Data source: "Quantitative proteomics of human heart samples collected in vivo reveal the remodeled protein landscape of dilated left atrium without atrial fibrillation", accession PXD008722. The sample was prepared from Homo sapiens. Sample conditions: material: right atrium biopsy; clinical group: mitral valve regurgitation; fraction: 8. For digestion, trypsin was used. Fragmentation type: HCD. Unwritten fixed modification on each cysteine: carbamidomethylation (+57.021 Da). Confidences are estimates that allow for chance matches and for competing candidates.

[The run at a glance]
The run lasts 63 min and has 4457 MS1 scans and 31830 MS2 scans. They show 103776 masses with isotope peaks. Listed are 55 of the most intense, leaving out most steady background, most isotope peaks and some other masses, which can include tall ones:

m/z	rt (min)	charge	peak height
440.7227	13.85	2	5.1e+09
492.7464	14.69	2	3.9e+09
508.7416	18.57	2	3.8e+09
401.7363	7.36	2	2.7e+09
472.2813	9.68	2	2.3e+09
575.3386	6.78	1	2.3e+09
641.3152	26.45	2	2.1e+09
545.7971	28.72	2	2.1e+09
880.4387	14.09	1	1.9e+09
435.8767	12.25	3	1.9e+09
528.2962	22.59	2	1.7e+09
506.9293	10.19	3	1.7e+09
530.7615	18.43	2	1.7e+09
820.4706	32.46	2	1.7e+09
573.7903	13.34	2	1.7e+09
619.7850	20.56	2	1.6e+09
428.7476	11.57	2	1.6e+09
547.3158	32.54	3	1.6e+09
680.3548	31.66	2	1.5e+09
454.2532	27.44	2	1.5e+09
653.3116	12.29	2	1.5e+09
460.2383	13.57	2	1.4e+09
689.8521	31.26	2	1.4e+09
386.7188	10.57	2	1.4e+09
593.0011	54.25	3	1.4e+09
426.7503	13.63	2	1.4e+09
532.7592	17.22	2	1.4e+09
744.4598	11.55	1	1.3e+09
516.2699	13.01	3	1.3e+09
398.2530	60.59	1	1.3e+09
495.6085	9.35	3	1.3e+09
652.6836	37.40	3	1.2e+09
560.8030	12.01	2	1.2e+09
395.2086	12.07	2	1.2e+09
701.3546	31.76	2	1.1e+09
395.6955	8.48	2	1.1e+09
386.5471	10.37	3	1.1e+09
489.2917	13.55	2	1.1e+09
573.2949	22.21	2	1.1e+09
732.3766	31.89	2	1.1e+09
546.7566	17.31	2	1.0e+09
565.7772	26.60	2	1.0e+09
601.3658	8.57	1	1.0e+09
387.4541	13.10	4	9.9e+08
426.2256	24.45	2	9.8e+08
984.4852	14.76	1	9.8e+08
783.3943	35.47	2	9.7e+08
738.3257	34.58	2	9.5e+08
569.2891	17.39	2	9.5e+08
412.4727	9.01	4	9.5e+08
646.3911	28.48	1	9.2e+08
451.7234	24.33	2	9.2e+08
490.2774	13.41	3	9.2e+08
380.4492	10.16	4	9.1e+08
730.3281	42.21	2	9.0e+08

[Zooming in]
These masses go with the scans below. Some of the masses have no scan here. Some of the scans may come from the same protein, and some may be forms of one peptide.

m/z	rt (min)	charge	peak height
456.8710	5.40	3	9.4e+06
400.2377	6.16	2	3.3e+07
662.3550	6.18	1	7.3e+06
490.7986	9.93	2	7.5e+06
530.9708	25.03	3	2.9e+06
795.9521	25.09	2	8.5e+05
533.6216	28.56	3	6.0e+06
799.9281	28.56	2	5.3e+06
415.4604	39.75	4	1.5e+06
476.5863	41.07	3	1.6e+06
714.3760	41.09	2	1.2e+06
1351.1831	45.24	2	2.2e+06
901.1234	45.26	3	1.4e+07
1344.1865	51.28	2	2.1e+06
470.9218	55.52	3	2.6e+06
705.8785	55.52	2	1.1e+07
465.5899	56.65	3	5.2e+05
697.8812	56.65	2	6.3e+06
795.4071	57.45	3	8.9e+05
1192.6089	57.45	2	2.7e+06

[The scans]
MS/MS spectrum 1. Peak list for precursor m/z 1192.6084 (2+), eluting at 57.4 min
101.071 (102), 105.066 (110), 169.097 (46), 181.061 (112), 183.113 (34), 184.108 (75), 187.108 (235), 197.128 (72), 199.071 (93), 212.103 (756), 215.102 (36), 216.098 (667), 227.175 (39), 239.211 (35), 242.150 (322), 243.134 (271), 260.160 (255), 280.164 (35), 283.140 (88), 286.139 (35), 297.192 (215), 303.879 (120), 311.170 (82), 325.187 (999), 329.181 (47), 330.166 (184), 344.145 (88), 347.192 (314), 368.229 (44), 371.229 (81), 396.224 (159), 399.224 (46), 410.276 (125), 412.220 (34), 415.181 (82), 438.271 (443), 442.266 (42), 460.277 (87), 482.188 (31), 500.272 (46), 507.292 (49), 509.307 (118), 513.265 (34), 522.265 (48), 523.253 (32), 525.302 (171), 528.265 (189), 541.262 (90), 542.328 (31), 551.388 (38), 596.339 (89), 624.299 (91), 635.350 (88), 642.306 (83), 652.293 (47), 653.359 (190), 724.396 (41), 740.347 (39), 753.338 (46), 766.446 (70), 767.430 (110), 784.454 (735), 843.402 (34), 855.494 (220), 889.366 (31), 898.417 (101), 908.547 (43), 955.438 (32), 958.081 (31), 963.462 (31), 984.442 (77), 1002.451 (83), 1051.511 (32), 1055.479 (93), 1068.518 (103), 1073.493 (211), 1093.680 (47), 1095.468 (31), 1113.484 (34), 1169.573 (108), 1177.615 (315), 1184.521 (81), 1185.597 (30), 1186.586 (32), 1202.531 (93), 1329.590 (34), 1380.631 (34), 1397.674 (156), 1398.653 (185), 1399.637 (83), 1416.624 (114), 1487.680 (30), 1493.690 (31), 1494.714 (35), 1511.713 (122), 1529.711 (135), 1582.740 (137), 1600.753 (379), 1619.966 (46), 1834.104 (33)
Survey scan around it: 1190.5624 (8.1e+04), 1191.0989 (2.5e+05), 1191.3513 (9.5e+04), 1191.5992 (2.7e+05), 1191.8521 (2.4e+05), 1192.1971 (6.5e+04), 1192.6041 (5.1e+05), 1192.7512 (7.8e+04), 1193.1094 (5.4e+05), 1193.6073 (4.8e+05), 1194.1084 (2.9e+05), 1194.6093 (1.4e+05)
Candidate peptides:
1) ALN[Deamidated]VEPDGTGLTCSLAPNIISQL | 0.95
Protein: Peroxiredoxin-5, mitochondrial (PRDX5, P30044)
Assignments:
| m/z | ion |
|---|---|
| 260.160 | y2 |
| 347.192 | y3 |
| 460.277 | y4 |
| 784.454 | y7 |
| 855.494 | y8 |
| 399.224 | b4 |
| 528.265 | b5 |
| 740.347 | b7 |
| 898.417 | b9 |
| 955.438 | b10 |
| 1068.518 | b11 |
| 1169.573 | b12 |
| 1329.590 | b13 |
| 1416.624 | b14 |
| 1529.711 | b15 |
| 1600.753 | b16 |
| 242.150 | y2-H2O |
| 243.134 | y2-NH3 |
| 329.181 | y3-H2O |
| 330.166 | y3-NH3 |
| 442.266 | y4-H2O |
| 766.446 | y7-H2O |
| 767.430 | y7-NH3 |
| 1511.713 | b15-H2O |
| 1582.740 | b16-H2O |
| 371.229 | a4 |
| 500.272 | a5 |
| 216.098 | GTG internal |
| 283.140 | APN internal |
| 325.187 | PNI internal |
| 344.145 | N[Deamidated]VE internal |
| 396.224 | LAPN internal |
| 438.271 | PNII internal |
| 525.302 | PNIIS internal |
| 541.262 | PDGTGL internal |
| 653.359 | PNIISQ internal |
| 101.071 | immonium Q |

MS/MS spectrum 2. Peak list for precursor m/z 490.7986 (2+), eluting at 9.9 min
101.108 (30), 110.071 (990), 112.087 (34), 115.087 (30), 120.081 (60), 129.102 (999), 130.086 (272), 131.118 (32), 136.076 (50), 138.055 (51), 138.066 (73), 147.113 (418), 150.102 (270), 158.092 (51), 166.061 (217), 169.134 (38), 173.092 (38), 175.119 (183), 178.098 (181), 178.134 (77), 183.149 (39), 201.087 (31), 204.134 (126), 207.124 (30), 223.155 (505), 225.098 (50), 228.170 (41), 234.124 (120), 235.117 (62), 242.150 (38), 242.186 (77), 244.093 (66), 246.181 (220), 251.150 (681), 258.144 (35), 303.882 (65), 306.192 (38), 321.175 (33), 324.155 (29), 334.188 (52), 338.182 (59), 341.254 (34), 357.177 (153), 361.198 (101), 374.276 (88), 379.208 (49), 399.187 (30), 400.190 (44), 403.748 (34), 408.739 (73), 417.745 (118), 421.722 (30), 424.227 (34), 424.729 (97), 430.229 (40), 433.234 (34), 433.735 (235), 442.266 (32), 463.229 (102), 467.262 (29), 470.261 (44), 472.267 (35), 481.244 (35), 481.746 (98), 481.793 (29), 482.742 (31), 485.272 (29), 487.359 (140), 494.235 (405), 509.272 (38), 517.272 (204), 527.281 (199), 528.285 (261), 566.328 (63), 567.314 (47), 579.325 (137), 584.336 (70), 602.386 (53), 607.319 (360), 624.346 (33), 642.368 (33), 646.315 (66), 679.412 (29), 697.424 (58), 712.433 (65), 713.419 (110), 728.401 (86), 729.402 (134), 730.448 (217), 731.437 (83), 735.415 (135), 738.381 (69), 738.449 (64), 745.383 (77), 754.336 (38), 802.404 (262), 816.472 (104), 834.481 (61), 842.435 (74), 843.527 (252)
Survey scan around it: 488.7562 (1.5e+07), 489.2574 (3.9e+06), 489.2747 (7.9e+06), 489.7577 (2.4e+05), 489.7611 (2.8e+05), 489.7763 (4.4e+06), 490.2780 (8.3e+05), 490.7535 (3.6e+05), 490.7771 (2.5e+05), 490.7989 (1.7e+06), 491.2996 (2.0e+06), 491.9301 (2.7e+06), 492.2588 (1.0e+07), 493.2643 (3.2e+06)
Candidate peptides:
1) HLQDIKVK | 0.99
Protein: Nucleosome assembly protein 1-like 4 (NAP1L4, Q99733)
Assignments:
| m/z | ion |
|---|---|
| 147.113 | y1 |
| 246.181 | y2 |
| 374.276 | y3 |
| 487.359 | y4 |
| 602.386 | y5 |
| 730.448 | y6 |
| 843.527 | y7 |
| 251.150 | b2 |
| 379.208 | b3 |
| 494.235 | b4 |
| 607.319 | b5 |
| 735.415 | b6 |
| 834.481 | b7 |
| 417.745 | b7++ |
| 129.102 | y1-H2O |
| 130.086 | y1-NH3 |
| 228.170 | y2-H2O |
| 712.433 | y6-H2O |
| 713.419 | y6-NH3 |
| 361.198 | b3-H2O |
| 816.472 | b7-H2O |
| 408.739 | b7-H2O++ |
| 223.155 | a2 |
| 579.325 | a5 |
| 481.793 | parent-H2O++ |
| 242.150 | LQ internal |
| 242.186 | IK internal |
| 244.093 | QD internal |
| 341.254 | IKV internal |
| 357.177 | LQD internal |
| 470.261 | LQDI internal |
| 485.272 | QDIK internal |
| 101.108 | immonium K |
| 110.071 | immonium H |

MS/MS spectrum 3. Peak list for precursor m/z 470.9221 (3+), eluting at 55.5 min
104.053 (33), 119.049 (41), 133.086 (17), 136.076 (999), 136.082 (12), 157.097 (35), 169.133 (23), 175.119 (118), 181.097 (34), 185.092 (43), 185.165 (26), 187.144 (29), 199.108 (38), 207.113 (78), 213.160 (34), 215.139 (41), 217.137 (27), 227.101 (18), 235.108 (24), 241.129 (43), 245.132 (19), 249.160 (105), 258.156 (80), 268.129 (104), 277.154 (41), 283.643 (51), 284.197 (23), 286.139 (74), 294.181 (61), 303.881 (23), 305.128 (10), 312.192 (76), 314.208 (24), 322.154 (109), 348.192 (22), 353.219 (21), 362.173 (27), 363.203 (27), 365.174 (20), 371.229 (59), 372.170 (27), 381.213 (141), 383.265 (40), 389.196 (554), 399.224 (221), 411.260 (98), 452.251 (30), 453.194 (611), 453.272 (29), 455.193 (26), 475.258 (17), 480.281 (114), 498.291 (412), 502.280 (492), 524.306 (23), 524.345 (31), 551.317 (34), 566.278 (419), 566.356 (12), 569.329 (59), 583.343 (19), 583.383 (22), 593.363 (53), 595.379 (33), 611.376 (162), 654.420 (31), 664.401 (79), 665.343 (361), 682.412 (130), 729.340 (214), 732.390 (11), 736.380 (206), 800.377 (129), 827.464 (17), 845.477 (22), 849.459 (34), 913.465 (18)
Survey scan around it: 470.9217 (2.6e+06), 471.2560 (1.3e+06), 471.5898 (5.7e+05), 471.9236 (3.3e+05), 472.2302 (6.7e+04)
Candidate peptides:
1) SPTLVIAYLMM[Oxidation]R | 0.98
Protein: Dual specificity protein phosphatase 3 (DUSP3, P51452)
Assignments:
| m/z | ion |
|---|---|
| 175.119 | y1 |
| 322.154 | y2 |
| 453.194 | y3 |
| 227.101 | y3++ |
| 566.278 | y4 |
| 283.643 | y4++ |
| 729.340 | y5 |
| 365.174 | y5++ |
| 800.377 | y6 |
| 913.465 | y7 |
| 185.092 | b2 |
| 286.139 | b3 |
| 399.224 | b4 |
| 498.291 | b5 |
| 611.376 | b6 |
| 682.412 | b7 |
| 845.477 | b8 |
| 258.156 | y2-CH4SO |
| 305.128 | y2-NH3 |
| 389.196 | y3-CH4SO |
| 502.280 | y4-CH4SO |
| 665.343 | y5-CH4SO |
| 736.380 | y6-CH4SO |
| 849.459 | y7-CH4SO |
| 268.129 | b3-H2O |
| 381.213 | b4-H2O |
| 480.281 | b5-H2O |
| 593.363 | b6-H2O |
| 664.401 | b7-H2O |
| 827.464 | b8-H2O |
| 157.097 | a2 |
| 371.229 | a4 |
| 583.383 | a6 |
| 654.420 | a7 |
| 181.097 | PT-H2O internal |
| 185.165 | LV-CO internal |
| 187.144 | TL-CO internal |
| 199.108 | PT internal |
| 207.113 | AY-CO internal |
| 213.160 | LV internal |
| 215.139 | TL internal |
| 217.137 | LM-CO internal |
| 235.108 | AY internal |
| 245.132 | LM internal |
| 249.160 | YL-CO internal |
| 277.154 | YL internal |
| 284.197 | VIA internal |
| 294.181 | PTL-H2O internal |
| 312.192 | PTL internal |
| 314.208 | TLV internal |
| 348.192 | IAY internal |
| 411.260 | PTLV internal |
| 524.345 | PTLVI internal |
| 595.379 | PTLVIA internal |
| 104.053 | immonium M |
| 136.076 | immonium Y |

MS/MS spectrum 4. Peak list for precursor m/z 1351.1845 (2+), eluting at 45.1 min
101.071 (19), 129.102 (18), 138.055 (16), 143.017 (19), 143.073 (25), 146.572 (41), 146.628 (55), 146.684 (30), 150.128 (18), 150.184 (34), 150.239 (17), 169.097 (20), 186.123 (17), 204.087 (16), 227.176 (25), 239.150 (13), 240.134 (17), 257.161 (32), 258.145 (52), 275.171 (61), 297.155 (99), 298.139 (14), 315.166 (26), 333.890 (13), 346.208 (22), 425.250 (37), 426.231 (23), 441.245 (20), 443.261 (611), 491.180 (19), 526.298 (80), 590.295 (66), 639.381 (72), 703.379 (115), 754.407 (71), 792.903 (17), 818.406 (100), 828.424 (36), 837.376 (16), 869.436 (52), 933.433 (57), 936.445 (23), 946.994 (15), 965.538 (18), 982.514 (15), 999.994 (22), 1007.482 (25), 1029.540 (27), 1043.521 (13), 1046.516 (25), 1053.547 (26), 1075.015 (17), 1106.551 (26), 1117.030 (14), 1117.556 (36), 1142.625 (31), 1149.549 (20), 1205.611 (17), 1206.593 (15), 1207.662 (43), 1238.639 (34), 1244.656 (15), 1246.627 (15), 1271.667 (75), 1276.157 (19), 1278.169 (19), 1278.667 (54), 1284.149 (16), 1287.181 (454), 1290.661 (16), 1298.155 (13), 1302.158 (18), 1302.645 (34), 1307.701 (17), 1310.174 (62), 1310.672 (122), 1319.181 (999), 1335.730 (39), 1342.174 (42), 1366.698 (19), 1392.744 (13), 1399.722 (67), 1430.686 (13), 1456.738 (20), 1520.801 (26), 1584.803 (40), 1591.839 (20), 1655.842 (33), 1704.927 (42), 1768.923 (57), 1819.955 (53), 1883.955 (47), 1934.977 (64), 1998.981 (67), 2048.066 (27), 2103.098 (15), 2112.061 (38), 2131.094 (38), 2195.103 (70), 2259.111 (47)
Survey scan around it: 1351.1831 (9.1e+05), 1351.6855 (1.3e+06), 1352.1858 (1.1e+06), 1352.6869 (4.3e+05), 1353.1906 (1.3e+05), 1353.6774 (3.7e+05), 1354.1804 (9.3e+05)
Candidate peptides:
1) LLIEM[Oxidation]EQRLEQGQAIDDLM[Oxidation]PAQK | 0.99
Protein: Creatine kinase B-type (CKB, P12277)
Assignments:
| m/z | ion |
|---|---|
| 275.171 | y2 |
| 346.208 | y3 |
| 443.261 | y4 |
| 590.295 | y5 |
| 703.379 | y6 |
| 818.406 | y7 |
| 933.433 | y8 |
| 1046.516 | y9 |
| 1117.556 | y10 |
| 1302.645 | y12 |
| 1430.686 | y13 |
| 1043.521 | y18++ |
| 1117.030 | y19++ |
| 227.176 | b2 |
| 1029.540 | b8 |
| 1142.625 | b9 |
| 1271.667 | b10 |
| 1399.722 | b11 |
| 1456.738 | b12 |
| 1584.803 | b13 |
| 792.903 | b13++ |
| 1655.842 | b14 |
| 828.424 | b14++ |
| 1768.923 | b15 |
| 1883.955 | b16 |
| 1998.981 | b17 |
| 999.994 | b17++ |
| 2112.061 | b18 |
| 2259.111 | b19 |
| 129.102 | y1-H2O |
| 257.161 | y2-H2O |
| 258.145 | y2-NH3 |
| 425.250 | y4-H2O |
| 426.231 | y4-NH3 |
| 526.298 | y5-CH4SO |
| 639.381 | y6-CH4SO |
| 754.407 | y7-CH4SO |
| 869.436 | y8-CH4SO |
| 982.514 | y9-CH4SO |
| 1238.639 | y12-CH4SO |
| 1366.698 | y13-CH4SO |
| 965.538 | b8-CH4SO |
| 1207.662 | b10-CH4SO |
| 1335.730 | b11-CH4SO |
| 1392.744 | b12-CH4SO |
| 1520.801 | b13-CH4SO |
| 1591.839 | b14-CH4SO |
| 1704.927 | b15-CH4SO |
| 1819.955 | b16-CH4SO |
| 1934.977 | b17-CH4SO |
| 2048.066 | b18-CH4SO |
| 2195.103 | b19-CH4SO |
| 1319.181 | parent-CH4SO++ |
| 1342.174 | parent-H2O++ |
| 297.155 | PAQ internal |
| 491.180 | DDLM[Oxidation] internal |
| 101.071 | immonium Q |

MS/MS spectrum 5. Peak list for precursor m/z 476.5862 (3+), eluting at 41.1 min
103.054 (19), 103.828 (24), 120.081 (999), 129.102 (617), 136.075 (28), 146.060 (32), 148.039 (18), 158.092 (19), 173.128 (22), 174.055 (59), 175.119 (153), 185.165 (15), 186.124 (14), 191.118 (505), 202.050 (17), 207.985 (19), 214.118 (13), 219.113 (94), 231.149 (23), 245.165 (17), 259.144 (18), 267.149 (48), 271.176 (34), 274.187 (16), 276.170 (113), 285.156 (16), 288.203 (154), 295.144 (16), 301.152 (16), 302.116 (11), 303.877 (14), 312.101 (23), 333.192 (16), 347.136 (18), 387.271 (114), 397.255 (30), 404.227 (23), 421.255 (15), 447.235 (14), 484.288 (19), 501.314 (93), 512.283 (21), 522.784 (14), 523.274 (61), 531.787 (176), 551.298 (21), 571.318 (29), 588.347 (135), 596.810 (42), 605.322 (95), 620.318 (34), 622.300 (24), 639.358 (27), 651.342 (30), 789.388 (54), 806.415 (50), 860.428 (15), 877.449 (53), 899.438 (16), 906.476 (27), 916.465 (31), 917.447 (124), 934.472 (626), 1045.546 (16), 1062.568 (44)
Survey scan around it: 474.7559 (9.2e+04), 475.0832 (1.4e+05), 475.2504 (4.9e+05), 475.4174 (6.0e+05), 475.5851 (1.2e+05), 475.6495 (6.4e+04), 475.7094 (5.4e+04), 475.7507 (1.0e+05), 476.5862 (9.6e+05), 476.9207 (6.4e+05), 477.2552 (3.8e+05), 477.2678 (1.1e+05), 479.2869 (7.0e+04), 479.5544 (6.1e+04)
Candidate peptides:
1) AFFKGAW[Dioxidation]SNVLR | 0.90
Protein: ADP/ATP translocase 1 (SLC25A4, P12235) (or a close relative)
Assignments:
| m/z | ion |
|---|---|
| 175.119 | y1 |
| 288.203 | y2 |
| 387.271 | y3 |
| 501.314 | y4 |
| 588.347 | y5 |
| 806.415 | y6 |
| 877.449 | y7 |
| 934.472 | y8 |
| 1062.568 | y9 |
| 531.787 | y9++ |
| 605.322 | y10++ |
| 219.113 | b2 |
| 551.298 | b5 |
| 158.092 | y1-NH3 |
| 271.176 | y2-NH3 |
| 484.288 | y4-NH3 |
| 571.318 | y5-NH3 |
| 789.388 | y6-NH3 |
| 860.428 | y7-NH3 |
| 916.465 | y8-H2O |
| 917.447 | y8-NH3 |
| 1045.546 | y9-NH3 |
| 522.784 | y9-H2O++ |
| 523.274 | y9-NH3++ |
| 596.810 | y10-NH3++ |
| 267.149 | b5-H2O++ |
| 191.118 | a2 |
| 186.124 | KG internal |
| 214.118 | NV internal |
| 276.170 | FK internal |
| 295.144 | FF internal |
| 301.152 | SNV internal |
| 333.192 | FKG internal |
| 347.136 | GAW[Dioxidation] internal |
| 404.227 | FKGA internal |
| 120.081 | immonium F |

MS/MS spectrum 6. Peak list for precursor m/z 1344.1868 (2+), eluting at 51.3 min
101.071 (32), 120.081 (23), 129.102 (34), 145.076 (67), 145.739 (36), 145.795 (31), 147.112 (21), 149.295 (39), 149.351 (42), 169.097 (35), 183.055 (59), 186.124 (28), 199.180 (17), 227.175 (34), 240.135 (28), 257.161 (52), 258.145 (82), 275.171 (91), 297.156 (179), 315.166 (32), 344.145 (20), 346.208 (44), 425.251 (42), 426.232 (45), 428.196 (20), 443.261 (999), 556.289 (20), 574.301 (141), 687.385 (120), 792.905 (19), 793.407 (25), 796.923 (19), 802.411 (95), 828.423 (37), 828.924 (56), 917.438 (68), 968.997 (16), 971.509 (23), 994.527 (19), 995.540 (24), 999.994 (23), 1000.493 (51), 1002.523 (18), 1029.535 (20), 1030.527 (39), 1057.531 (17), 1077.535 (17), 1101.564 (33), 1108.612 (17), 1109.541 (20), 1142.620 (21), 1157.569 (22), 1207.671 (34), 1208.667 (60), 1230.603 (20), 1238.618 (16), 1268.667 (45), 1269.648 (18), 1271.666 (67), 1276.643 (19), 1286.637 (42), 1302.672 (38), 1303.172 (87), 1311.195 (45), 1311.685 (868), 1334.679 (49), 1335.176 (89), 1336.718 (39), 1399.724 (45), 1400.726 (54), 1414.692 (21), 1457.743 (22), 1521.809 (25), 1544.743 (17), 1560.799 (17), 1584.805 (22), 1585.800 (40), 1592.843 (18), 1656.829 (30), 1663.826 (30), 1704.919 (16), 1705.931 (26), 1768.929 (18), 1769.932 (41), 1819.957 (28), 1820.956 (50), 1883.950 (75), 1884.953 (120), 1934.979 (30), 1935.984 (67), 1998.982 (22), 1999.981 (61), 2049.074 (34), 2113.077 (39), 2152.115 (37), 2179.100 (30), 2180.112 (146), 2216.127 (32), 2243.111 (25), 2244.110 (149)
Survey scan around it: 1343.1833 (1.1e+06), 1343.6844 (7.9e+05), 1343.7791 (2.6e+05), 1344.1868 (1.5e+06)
Candidate peptides:
1) LLIEM[Oxidation]EQRLEQGQAIDDLMPAQK as its M+2 isotope | 0.99
Protein: Creatine kinase B-type (CKB, P12277)
Assignments:
| m/z | ion |
|---|---|
| 147.112 | y1 |
| 275.171 | y2 |
| 346.208 | y3 |
| 443.261 | y4 |
| 574.301 | y5 |
| 687.385 | y6 |
| 802.411 | y7 |
| 917.438 | y8 |
| 1030.527 | y9 |
| 1101.564 | y10 |
| 1286.637 | y12 |
| 1414.692 | y13 |
| 1656.829 | y15 |
| 828.924 | y15++ |
| 227.175 | b2 |
| 1029.535 | b8 |
| 1142.620 | b9 |
| 1271.666 | b10 |
| 1399.724 | b11 |
| 1584.805 | b13 |
| 792.905 | b13++ |
| 828.423 | b14++ |
| 1768.929 | b15 |
| 1883.950 | b16 |
| 1998.982 | b17 |
| 999.994 | b17++ |
| 2243.111 | b19 |
| 129.102 | y1-H2O |
| 257.161 | y2-H2O |
| 258.145 | y2-NH3 |
| 425.251 | y4-H2O |
| 426.232 | y4-NH3 |
| 1207.671 | b10-CH4SO |
| 1704.919 | b15-CH4SO |
| 1819.957 | b16-CH4SO |
| 1934.979 | b17-CH4SO |
| 2179.100 | b19-CH4SO |
| 199.180 | a2 |
| 1334.679 | parent-NH3++ |
| 169.097 | PA internal |
| 297.156 | PAQ internal |
| 344.145 | IDD internal |
| 428.196 | MPAQ internal |
| 101.071 | immonium Q |
| 793.407 | b13++ iso1 |
| 1000.493 | b17++ iso1 |
| 1208.667 | b10-CH4SO iso1 |
| 1335.176 | parent-NH3++ iso1 |
| 1400.726 | b11 iso1 |
| 1585.800 | b13 iso1 |
| 1705.931 | b15-CH4SO iso1 |
| 1769.932 | b15 iso1 |
| 1820.956 | b16-CH4SO iso1 |
| 1884.953 | b16 iso1 |
| 1935.984 | b17-CH4SO iso1 |
| 1999.981 | b17 iso1 |
| 2180.112 | b19-CH4SO iso1 |
| 2244.110 | b19 iso1 |

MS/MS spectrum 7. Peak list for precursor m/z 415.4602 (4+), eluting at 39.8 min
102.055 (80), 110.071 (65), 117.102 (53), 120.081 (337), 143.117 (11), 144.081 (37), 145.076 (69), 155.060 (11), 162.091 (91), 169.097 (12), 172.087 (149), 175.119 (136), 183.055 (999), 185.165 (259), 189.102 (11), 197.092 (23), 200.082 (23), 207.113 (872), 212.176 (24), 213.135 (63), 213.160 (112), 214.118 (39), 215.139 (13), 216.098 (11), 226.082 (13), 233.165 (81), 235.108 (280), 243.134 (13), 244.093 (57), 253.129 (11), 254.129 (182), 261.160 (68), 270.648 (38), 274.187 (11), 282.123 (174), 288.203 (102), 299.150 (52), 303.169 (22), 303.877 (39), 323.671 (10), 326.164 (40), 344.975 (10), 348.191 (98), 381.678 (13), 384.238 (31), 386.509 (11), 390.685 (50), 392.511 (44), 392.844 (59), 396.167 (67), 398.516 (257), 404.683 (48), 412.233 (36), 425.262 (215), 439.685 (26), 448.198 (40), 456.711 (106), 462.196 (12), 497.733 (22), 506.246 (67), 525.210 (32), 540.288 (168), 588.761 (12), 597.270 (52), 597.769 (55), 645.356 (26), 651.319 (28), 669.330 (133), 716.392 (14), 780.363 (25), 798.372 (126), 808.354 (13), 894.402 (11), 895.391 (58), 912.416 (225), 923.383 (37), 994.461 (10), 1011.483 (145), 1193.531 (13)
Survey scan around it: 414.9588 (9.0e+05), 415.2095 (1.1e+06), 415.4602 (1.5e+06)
Candidate peptides:
1) TFLVWVNEEDHLR as its M+1 isotope | 0.90
Protein: Creatine kinase B-type (CKB, P12277)
Assignments:
| m/z | ion |
|---|---|
| 175.119 | y1 |
| 288.203 | y2 |
| 425.262 | y3 |
| 213.135 | y3++ |
| 540.288 | y4 |
| 270.648 | y4++ |
| 669.330 | y5 |
| 798.372 | y6 |
| 912.416 | y7 |
| 456.711 | y7++ |
| 1011.483 | y8 |
| 506.246 | y8++ |
| 651.319 | y5-H2O |
| 326.164 | y5-H2O++ |
| 780.363 | y6-H2O |
| 390.685 | y6-H2O++ |
| 894.402 | y7-H2O |
| 895.391 | y7-NH3 |
| 448.198 | y7-NH3++ |
| 994.461 | y8-NH3 |
| 497.733 | y8-NH3++ |
| 102.055 | immonium E |
| 110.071 | immonium H |
| 120.081 | immonium F |

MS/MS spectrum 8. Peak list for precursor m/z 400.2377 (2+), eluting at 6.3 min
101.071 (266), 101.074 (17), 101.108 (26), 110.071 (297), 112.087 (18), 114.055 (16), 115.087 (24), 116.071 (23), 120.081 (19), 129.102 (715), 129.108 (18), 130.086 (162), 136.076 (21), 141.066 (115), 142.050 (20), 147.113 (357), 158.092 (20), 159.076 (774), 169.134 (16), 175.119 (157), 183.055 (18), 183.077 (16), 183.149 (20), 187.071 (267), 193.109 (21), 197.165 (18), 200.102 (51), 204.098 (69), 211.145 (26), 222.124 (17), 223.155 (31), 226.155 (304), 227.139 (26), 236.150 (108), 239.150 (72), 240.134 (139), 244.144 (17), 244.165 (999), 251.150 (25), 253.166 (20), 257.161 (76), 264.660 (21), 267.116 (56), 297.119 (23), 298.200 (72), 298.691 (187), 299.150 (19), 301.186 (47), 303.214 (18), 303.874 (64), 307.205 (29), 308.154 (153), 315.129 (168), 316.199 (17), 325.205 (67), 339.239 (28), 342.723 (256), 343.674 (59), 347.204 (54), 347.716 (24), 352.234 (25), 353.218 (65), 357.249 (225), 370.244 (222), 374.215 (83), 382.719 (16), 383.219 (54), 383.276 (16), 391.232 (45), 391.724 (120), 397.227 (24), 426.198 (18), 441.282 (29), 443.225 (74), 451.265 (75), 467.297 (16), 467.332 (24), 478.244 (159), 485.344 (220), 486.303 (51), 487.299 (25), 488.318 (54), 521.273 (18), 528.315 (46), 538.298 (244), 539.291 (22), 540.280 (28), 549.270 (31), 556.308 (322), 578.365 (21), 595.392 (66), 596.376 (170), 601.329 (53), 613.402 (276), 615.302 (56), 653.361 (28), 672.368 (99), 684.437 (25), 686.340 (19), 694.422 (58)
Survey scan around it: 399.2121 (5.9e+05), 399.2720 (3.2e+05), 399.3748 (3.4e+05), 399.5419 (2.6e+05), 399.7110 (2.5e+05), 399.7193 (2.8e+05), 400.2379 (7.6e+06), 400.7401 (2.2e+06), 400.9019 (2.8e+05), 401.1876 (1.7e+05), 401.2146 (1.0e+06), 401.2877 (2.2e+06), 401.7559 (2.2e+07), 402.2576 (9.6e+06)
Candidate peptides:
1) EGQKLPK | 0.50
2) EGQKIPK | 0.50
The sequence fits with Ile and with Leu.
Protein: PTB domain-containing engulfment adapter protein 1 (GULP1, Q9UBP9) (or a close relative)
Assignments for the first candidate:
| m/z | ion |
|---|---|
| 147.113 | y1 |
| 244.165 | y2 |
| 357.249 | y3 |
| 485.344 | y4 |
| 613.402 | y5 |
| 307.205 | y5++ |
| 187.071 | b2 |
| 315.129 | b3 |
| 443.225 | b4 |
| 556.308 | b5 |
| 653.361 | b6 |
| 129.102 | y1-H2O |
| 130.086 | y1-NH3 |
| 226.155 | y2-H2O |
| 227.139 | y2-NH3 |
| 339.239 | y3-H2O |
| 467.332 | y4-H2O |
| 596.376 | y5-NH3 |
| 298.691 | y5-NH3++ |
| 297.119 | b3-H2O |
| 426.198 | b4-NH3 |
| 538.298 | b5-H2O |
| 159.076 | a2 |
| 528.315 | a5 |
| 391.232 | parent-H2O++ |
| 391.724 | parent-NH3++ |
| 183.149 | LP-CO internal |
| 211.145 | LP internal |
| 257.161 | QK internal |
| 370.244 | QKL internal |
| 467.297 | QKLP internal |
| 101.071 | immonium Q |
| 101.108 | immonium K |

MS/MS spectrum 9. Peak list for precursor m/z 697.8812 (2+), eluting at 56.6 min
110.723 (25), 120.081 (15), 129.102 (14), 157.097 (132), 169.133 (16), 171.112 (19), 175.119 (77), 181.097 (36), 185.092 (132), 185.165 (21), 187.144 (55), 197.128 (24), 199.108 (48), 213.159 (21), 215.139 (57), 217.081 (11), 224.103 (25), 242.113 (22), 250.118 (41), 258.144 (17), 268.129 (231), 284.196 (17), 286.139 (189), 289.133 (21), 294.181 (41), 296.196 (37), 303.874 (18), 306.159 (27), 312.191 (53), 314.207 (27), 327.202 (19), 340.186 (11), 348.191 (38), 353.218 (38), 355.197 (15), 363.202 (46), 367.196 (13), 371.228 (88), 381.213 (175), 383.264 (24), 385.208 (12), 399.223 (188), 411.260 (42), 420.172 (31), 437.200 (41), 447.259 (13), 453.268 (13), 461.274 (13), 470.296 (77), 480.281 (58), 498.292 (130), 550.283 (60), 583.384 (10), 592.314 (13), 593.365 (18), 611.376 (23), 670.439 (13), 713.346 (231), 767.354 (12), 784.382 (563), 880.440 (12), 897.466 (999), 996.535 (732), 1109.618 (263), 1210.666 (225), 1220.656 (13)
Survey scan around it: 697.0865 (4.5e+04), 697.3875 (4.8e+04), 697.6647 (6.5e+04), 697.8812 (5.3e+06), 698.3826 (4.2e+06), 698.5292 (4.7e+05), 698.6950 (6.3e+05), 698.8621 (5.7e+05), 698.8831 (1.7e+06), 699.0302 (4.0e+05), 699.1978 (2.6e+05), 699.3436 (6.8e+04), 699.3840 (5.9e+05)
Relative to scan 3, this peptide measures about 16.00 Da lighter. The peaks in common include that scan's b2, b3, b4, b5, b6 and y1. Shifted by that mass: that scan's y2 to 306.159, y3 to 437.200, y4 to 550.283, y5 to 713.346, y6 to 784.382.
Candidate peptides:
1) SPTLVIAYLMMR | 0.99
Protein: Dual specificity protein phosphatase 3 (DUSP3, P51452)
Assignments:
| m/z | ion |
|---|---|
| 175.119 | y1 |
| 306.159 | y2 |
| 437.200 | y3 |
| 550.283 | y4 |
| 713.346 | y5 |
| 784.382 | y6 |
| 897.466 | y7 |
| 996.535 | y8 |
| 1109.618 | y9 |
| 1210.666 | y10 |
| 185.092 | b2 |
| 286.139 | b3 |
| 399.223 | b4 |
| 498.292 | b5 |
| 611.376 | b6 |
| 289.133 | y2-NH3 |
| 420.172 | y3-NH3 |
| 767.354 | y6-NH3 |
| 880.440 | y7-NH3 |
| 268.129 | b3-H2O |
| 381.213 | b4-H2O |
| 480.281 | b5-H2O |
| 593.365 | b6-H2O |
| 157.097 | a2 |
| 258.144 | a3 |
| 371.228 | a4 |
| 470.296 | a5 |
| 583.384 | a6 |
| 171.112 | PT-CO internal |
| 181.097 | PT-H2O internal |
| 185.165 | LV-CO internal |
| 187.144 | TL-CO internal |
| 197.128 | TL-H2O internal |
| 199.108 | PT internal |
| 213.159 | LV internal |
| 215.139 | TL internal |
| 284.196 | VIA internal |
| 294.181 | PTL-H2O internal |
| 296.196 | TLV-H2O internal |
| 312.191 | PTL internal |
| 314.207 | TLV internal |
| 348.191 | IAY internal |
| 411.260 | PTLV internal |
| 447.259 | VIAY internal |
| 461.274 | IAYL internal |

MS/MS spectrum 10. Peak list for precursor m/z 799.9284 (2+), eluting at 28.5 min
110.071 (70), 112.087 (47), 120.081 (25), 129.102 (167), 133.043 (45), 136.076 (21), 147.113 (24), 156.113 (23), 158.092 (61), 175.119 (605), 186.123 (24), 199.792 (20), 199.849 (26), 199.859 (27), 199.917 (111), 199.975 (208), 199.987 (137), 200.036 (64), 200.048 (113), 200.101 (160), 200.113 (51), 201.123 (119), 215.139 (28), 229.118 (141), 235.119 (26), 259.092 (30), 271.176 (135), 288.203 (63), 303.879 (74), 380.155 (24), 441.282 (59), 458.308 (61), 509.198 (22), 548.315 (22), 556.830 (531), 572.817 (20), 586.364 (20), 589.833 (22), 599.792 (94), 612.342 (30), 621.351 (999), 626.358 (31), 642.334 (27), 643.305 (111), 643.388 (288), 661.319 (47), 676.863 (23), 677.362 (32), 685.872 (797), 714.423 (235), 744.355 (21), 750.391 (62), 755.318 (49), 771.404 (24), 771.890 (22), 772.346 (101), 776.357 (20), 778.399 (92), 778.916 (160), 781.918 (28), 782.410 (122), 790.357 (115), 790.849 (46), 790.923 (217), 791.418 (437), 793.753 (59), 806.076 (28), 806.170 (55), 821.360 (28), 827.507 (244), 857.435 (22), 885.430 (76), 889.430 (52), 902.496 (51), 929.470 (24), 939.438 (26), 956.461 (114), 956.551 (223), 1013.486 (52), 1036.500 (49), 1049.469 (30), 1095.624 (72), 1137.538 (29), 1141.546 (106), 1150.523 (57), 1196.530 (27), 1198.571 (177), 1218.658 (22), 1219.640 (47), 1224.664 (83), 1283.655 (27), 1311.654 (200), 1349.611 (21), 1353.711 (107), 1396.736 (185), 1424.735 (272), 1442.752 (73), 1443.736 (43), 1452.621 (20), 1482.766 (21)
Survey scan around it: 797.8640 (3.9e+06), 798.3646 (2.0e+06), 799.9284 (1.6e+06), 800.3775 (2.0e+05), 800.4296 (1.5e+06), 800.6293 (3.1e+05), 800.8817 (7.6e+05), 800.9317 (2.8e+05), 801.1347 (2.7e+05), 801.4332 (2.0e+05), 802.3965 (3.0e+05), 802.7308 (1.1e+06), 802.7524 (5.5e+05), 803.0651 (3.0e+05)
Candidate peptides:
1) VEEERELAGQGLLR | 0.99
Protein: Pleckstrin homology-like domain family B member 1 (PHLDB1, Q86UU1)
Assignments:
| m/z | ion |
|---|---|
| 175.119 | y1 |
| 288.203 | y2 |
| 458.308 | y4 |
| 586.364 | y5 |
| 643.388 | y6 |
| 714.423 | y7 |
| 827.507 | y8 |
| 956.551 | y9 |
| 556.830 | y10++ |
| 621.351 | y11++ |
| 685.872 | y12++ |
| 750.391 | y13++ |
| 229.118 | b2 |
| 643.305 | b5 |
| 772.346 | b6 |
| 885.430 | b7 |
| 956.461 | b8 |
| 1013.486 | b9 |
| 1141.546 | b10 |
| 1198.571 | b11 |
| 599.792 | b11++ |
| 1311.654 | b12 |
| 1424.735 | b13 |
| 158.092 | y1-NH3 |
| 271.176 | y2-NH3 |
| 441.282 | y4-NH3 |
| 626.358 | y6-NH3 |
| 1095.624 | y10-NH3 |
| 548.315 | y10-NH3++ |
| 1224.664 | y11-NH3 |
| 612.342 | y11-H2O++ |
| 1353.711 | y12-NH3 |
| 676.863 | y12-H2O++ |
| 677.362 | y12-NH3++ |
| 1482.766 | y13-NH3 |
| 755.318 | b6-NH3 |
| 939.438 | b8-NH3 |
| 201.123 | a2 |
| 744.355 | a6 |
| 857.435 | a7 |
| 1283.655 | a12 |
| 1396.736 | a13 |
| 790.923 | parent-H2O++ |
| 791.418 | parent-NH3++ |
| 259.092 | EE internal |
| 112.087 | immonium R-NH3 |

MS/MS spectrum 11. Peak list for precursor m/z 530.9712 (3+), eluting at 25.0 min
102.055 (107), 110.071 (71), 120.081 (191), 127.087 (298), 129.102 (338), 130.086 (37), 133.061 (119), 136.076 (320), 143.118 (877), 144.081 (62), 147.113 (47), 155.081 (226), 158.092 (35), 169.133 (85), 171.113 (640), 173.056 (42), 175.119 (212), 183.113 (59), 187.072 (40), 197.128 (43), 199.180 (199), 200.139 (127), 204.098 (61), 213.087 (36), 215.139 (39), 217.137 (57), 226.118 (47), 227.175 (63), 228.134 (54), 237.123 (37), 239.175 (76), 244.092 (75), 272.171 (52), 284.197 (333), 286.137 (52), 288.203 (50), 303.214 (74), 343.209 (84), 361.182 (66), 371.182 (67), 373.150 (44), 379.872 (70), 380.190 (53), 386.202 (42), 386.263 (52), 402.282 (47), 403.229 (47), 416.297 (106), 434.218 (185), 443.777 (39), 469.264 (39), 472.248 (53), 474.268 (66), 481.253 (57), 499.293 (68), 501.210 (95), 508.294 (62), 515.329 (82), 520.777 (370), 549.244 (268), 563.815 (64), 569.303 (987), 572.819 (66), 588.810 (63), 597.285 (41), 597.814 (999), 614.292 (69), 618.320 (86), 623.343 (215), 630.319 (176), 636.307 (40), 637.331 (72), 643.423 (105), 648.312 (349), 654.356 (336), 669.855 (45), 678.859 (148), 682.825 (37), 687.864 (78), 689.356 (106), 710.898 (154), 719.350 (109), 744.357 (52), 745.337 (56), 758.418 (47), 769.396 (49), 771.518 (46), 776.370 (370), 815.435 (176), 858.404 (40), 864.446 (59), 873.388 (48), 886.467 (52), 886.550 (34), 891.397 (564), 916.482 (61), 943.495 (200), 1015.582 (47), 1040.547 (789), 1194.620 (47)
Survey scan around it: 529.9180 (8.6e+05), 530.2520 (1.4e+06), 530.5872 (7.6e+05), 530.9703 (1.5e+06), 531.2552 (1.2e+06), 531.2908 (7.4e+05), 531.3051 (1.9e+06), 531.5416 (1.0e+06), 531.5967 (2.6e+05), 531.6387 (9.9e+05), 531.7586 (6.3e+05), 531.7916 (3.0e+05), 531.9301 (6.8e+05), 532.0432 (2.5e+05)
Candidate peptides:
1) AVLLGPPGAGKGTQ[Deamidated]APR | 0.98
Protein: Adenylate kinase 2, mitochondrial (AK2, P54819)
Assignments:
| m/z | ion |
|---|---|
| 175.119 | y1 |
| 272.171 | y2 |
| 343.209 | y3 |
| 472.248 | y4 |
| 630.319 | y6 |
| 758.418 | y7 |
| 815.435 | y8 |
| 886.467 | y9 |
| 943.495 | y10 |
| 1040.547 | y11 |
| 520.777 | y11++ |
| 569.303 | y12++ |
| 1194.620 | y13 |
| 597.814 | y13++ |
| 654.356 | y14++ |
| 710.898 | y15++ |
| 474.268 | y15+++ |
| 171.113 | b2 |
| 284.197 | b3 |
| 158.092 | y1-NH3 |
| 588.810 | y13-H2O++ |
| 143.118 | a2 |
| 127.087 | GP-CO internal |
| 155.081 | GP internal |
| 199.180 | LL-CO internal |
| 226.118 | PGA internal |
| 227.175 | LL internal |
| 380.190 | PPGAG internal |

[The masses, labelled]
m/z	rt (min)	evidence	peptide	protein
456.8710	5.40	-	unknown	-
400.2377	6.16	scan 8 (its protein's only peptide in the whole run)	EGQKLPK (I or L uncertain)	GULP1 (or a close relative) (rests on one peptide)
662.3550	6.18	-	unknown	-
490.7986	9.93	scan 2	HLQDIKVK	NAP1L4
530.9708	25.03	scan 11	AVLLGPPGAGKGTQ[Deamidated]APR	AK2
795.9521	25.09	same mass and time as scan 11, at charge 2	AVLLGPPGAGKGTQ[Deamidated]APR	AK2
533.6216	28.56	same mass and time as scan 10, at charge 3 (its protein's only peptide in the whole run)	VEEERELAGQGLLR	PHLDB1 (rests on one peptide)
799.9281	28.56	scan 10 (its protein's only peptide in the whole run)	VEEERELAGQGLLR	PHLDB1 (rests on one peptide)
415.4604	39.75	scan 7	TFLVWVNEEDHLR as its M+1 isotope	CKB
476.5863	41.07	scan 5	AFFKGAW[Dioxidation]SNVLR	SLC25A4 (or a close relative)
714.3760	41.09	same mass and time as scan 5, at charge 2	AFFKGAW[Dioxidation]SNVLR	SLC25A4 (or a close relative)
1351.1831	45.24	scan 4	LLIEM[Oxidation]EQRLEQGQAIDDLM[Oxidation]PAQK	CKB
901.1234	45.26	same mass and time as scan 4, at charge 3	LLIEM[Oxidation]EQRLEQGQAIDDLM[Oxidation]PAQK	CKB
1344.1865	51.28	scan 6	LLIEM[Oxidation]EQRLEQGQAIDDLMPAQK as its M+2 isotope	CKB
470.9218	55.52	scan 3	SPTLVIAYLMM[Oxidation]R	DUSP3
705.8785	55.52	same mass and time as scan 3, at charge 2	SPTLVIAYLMM[Oxidation]R	DUSP3
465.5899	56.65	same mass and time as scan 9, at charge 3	SPTLVIAYLMMR	DUSP3
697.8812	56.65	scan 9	SPTLVIAYLMMR	DUSP3
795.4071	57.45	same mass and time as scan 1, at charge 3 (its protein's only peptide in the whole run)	ALN[Deamidated]VEPDGTGLTCSLAPNIISQL	PRDX5 (rests on one peptide)
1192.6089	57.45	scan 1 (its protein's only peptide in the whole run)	ALN[Deamidated]VEPDGTGLTCSLAPNIISQL	PRDX5 (rests on one peptide)

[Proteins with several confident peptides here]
- Scans 4, 6 and 7: 2 peptides of Creatine kinase B-type (CKB, P12277). These scans cover residues 224-236 and 359-381 of its 381 residues.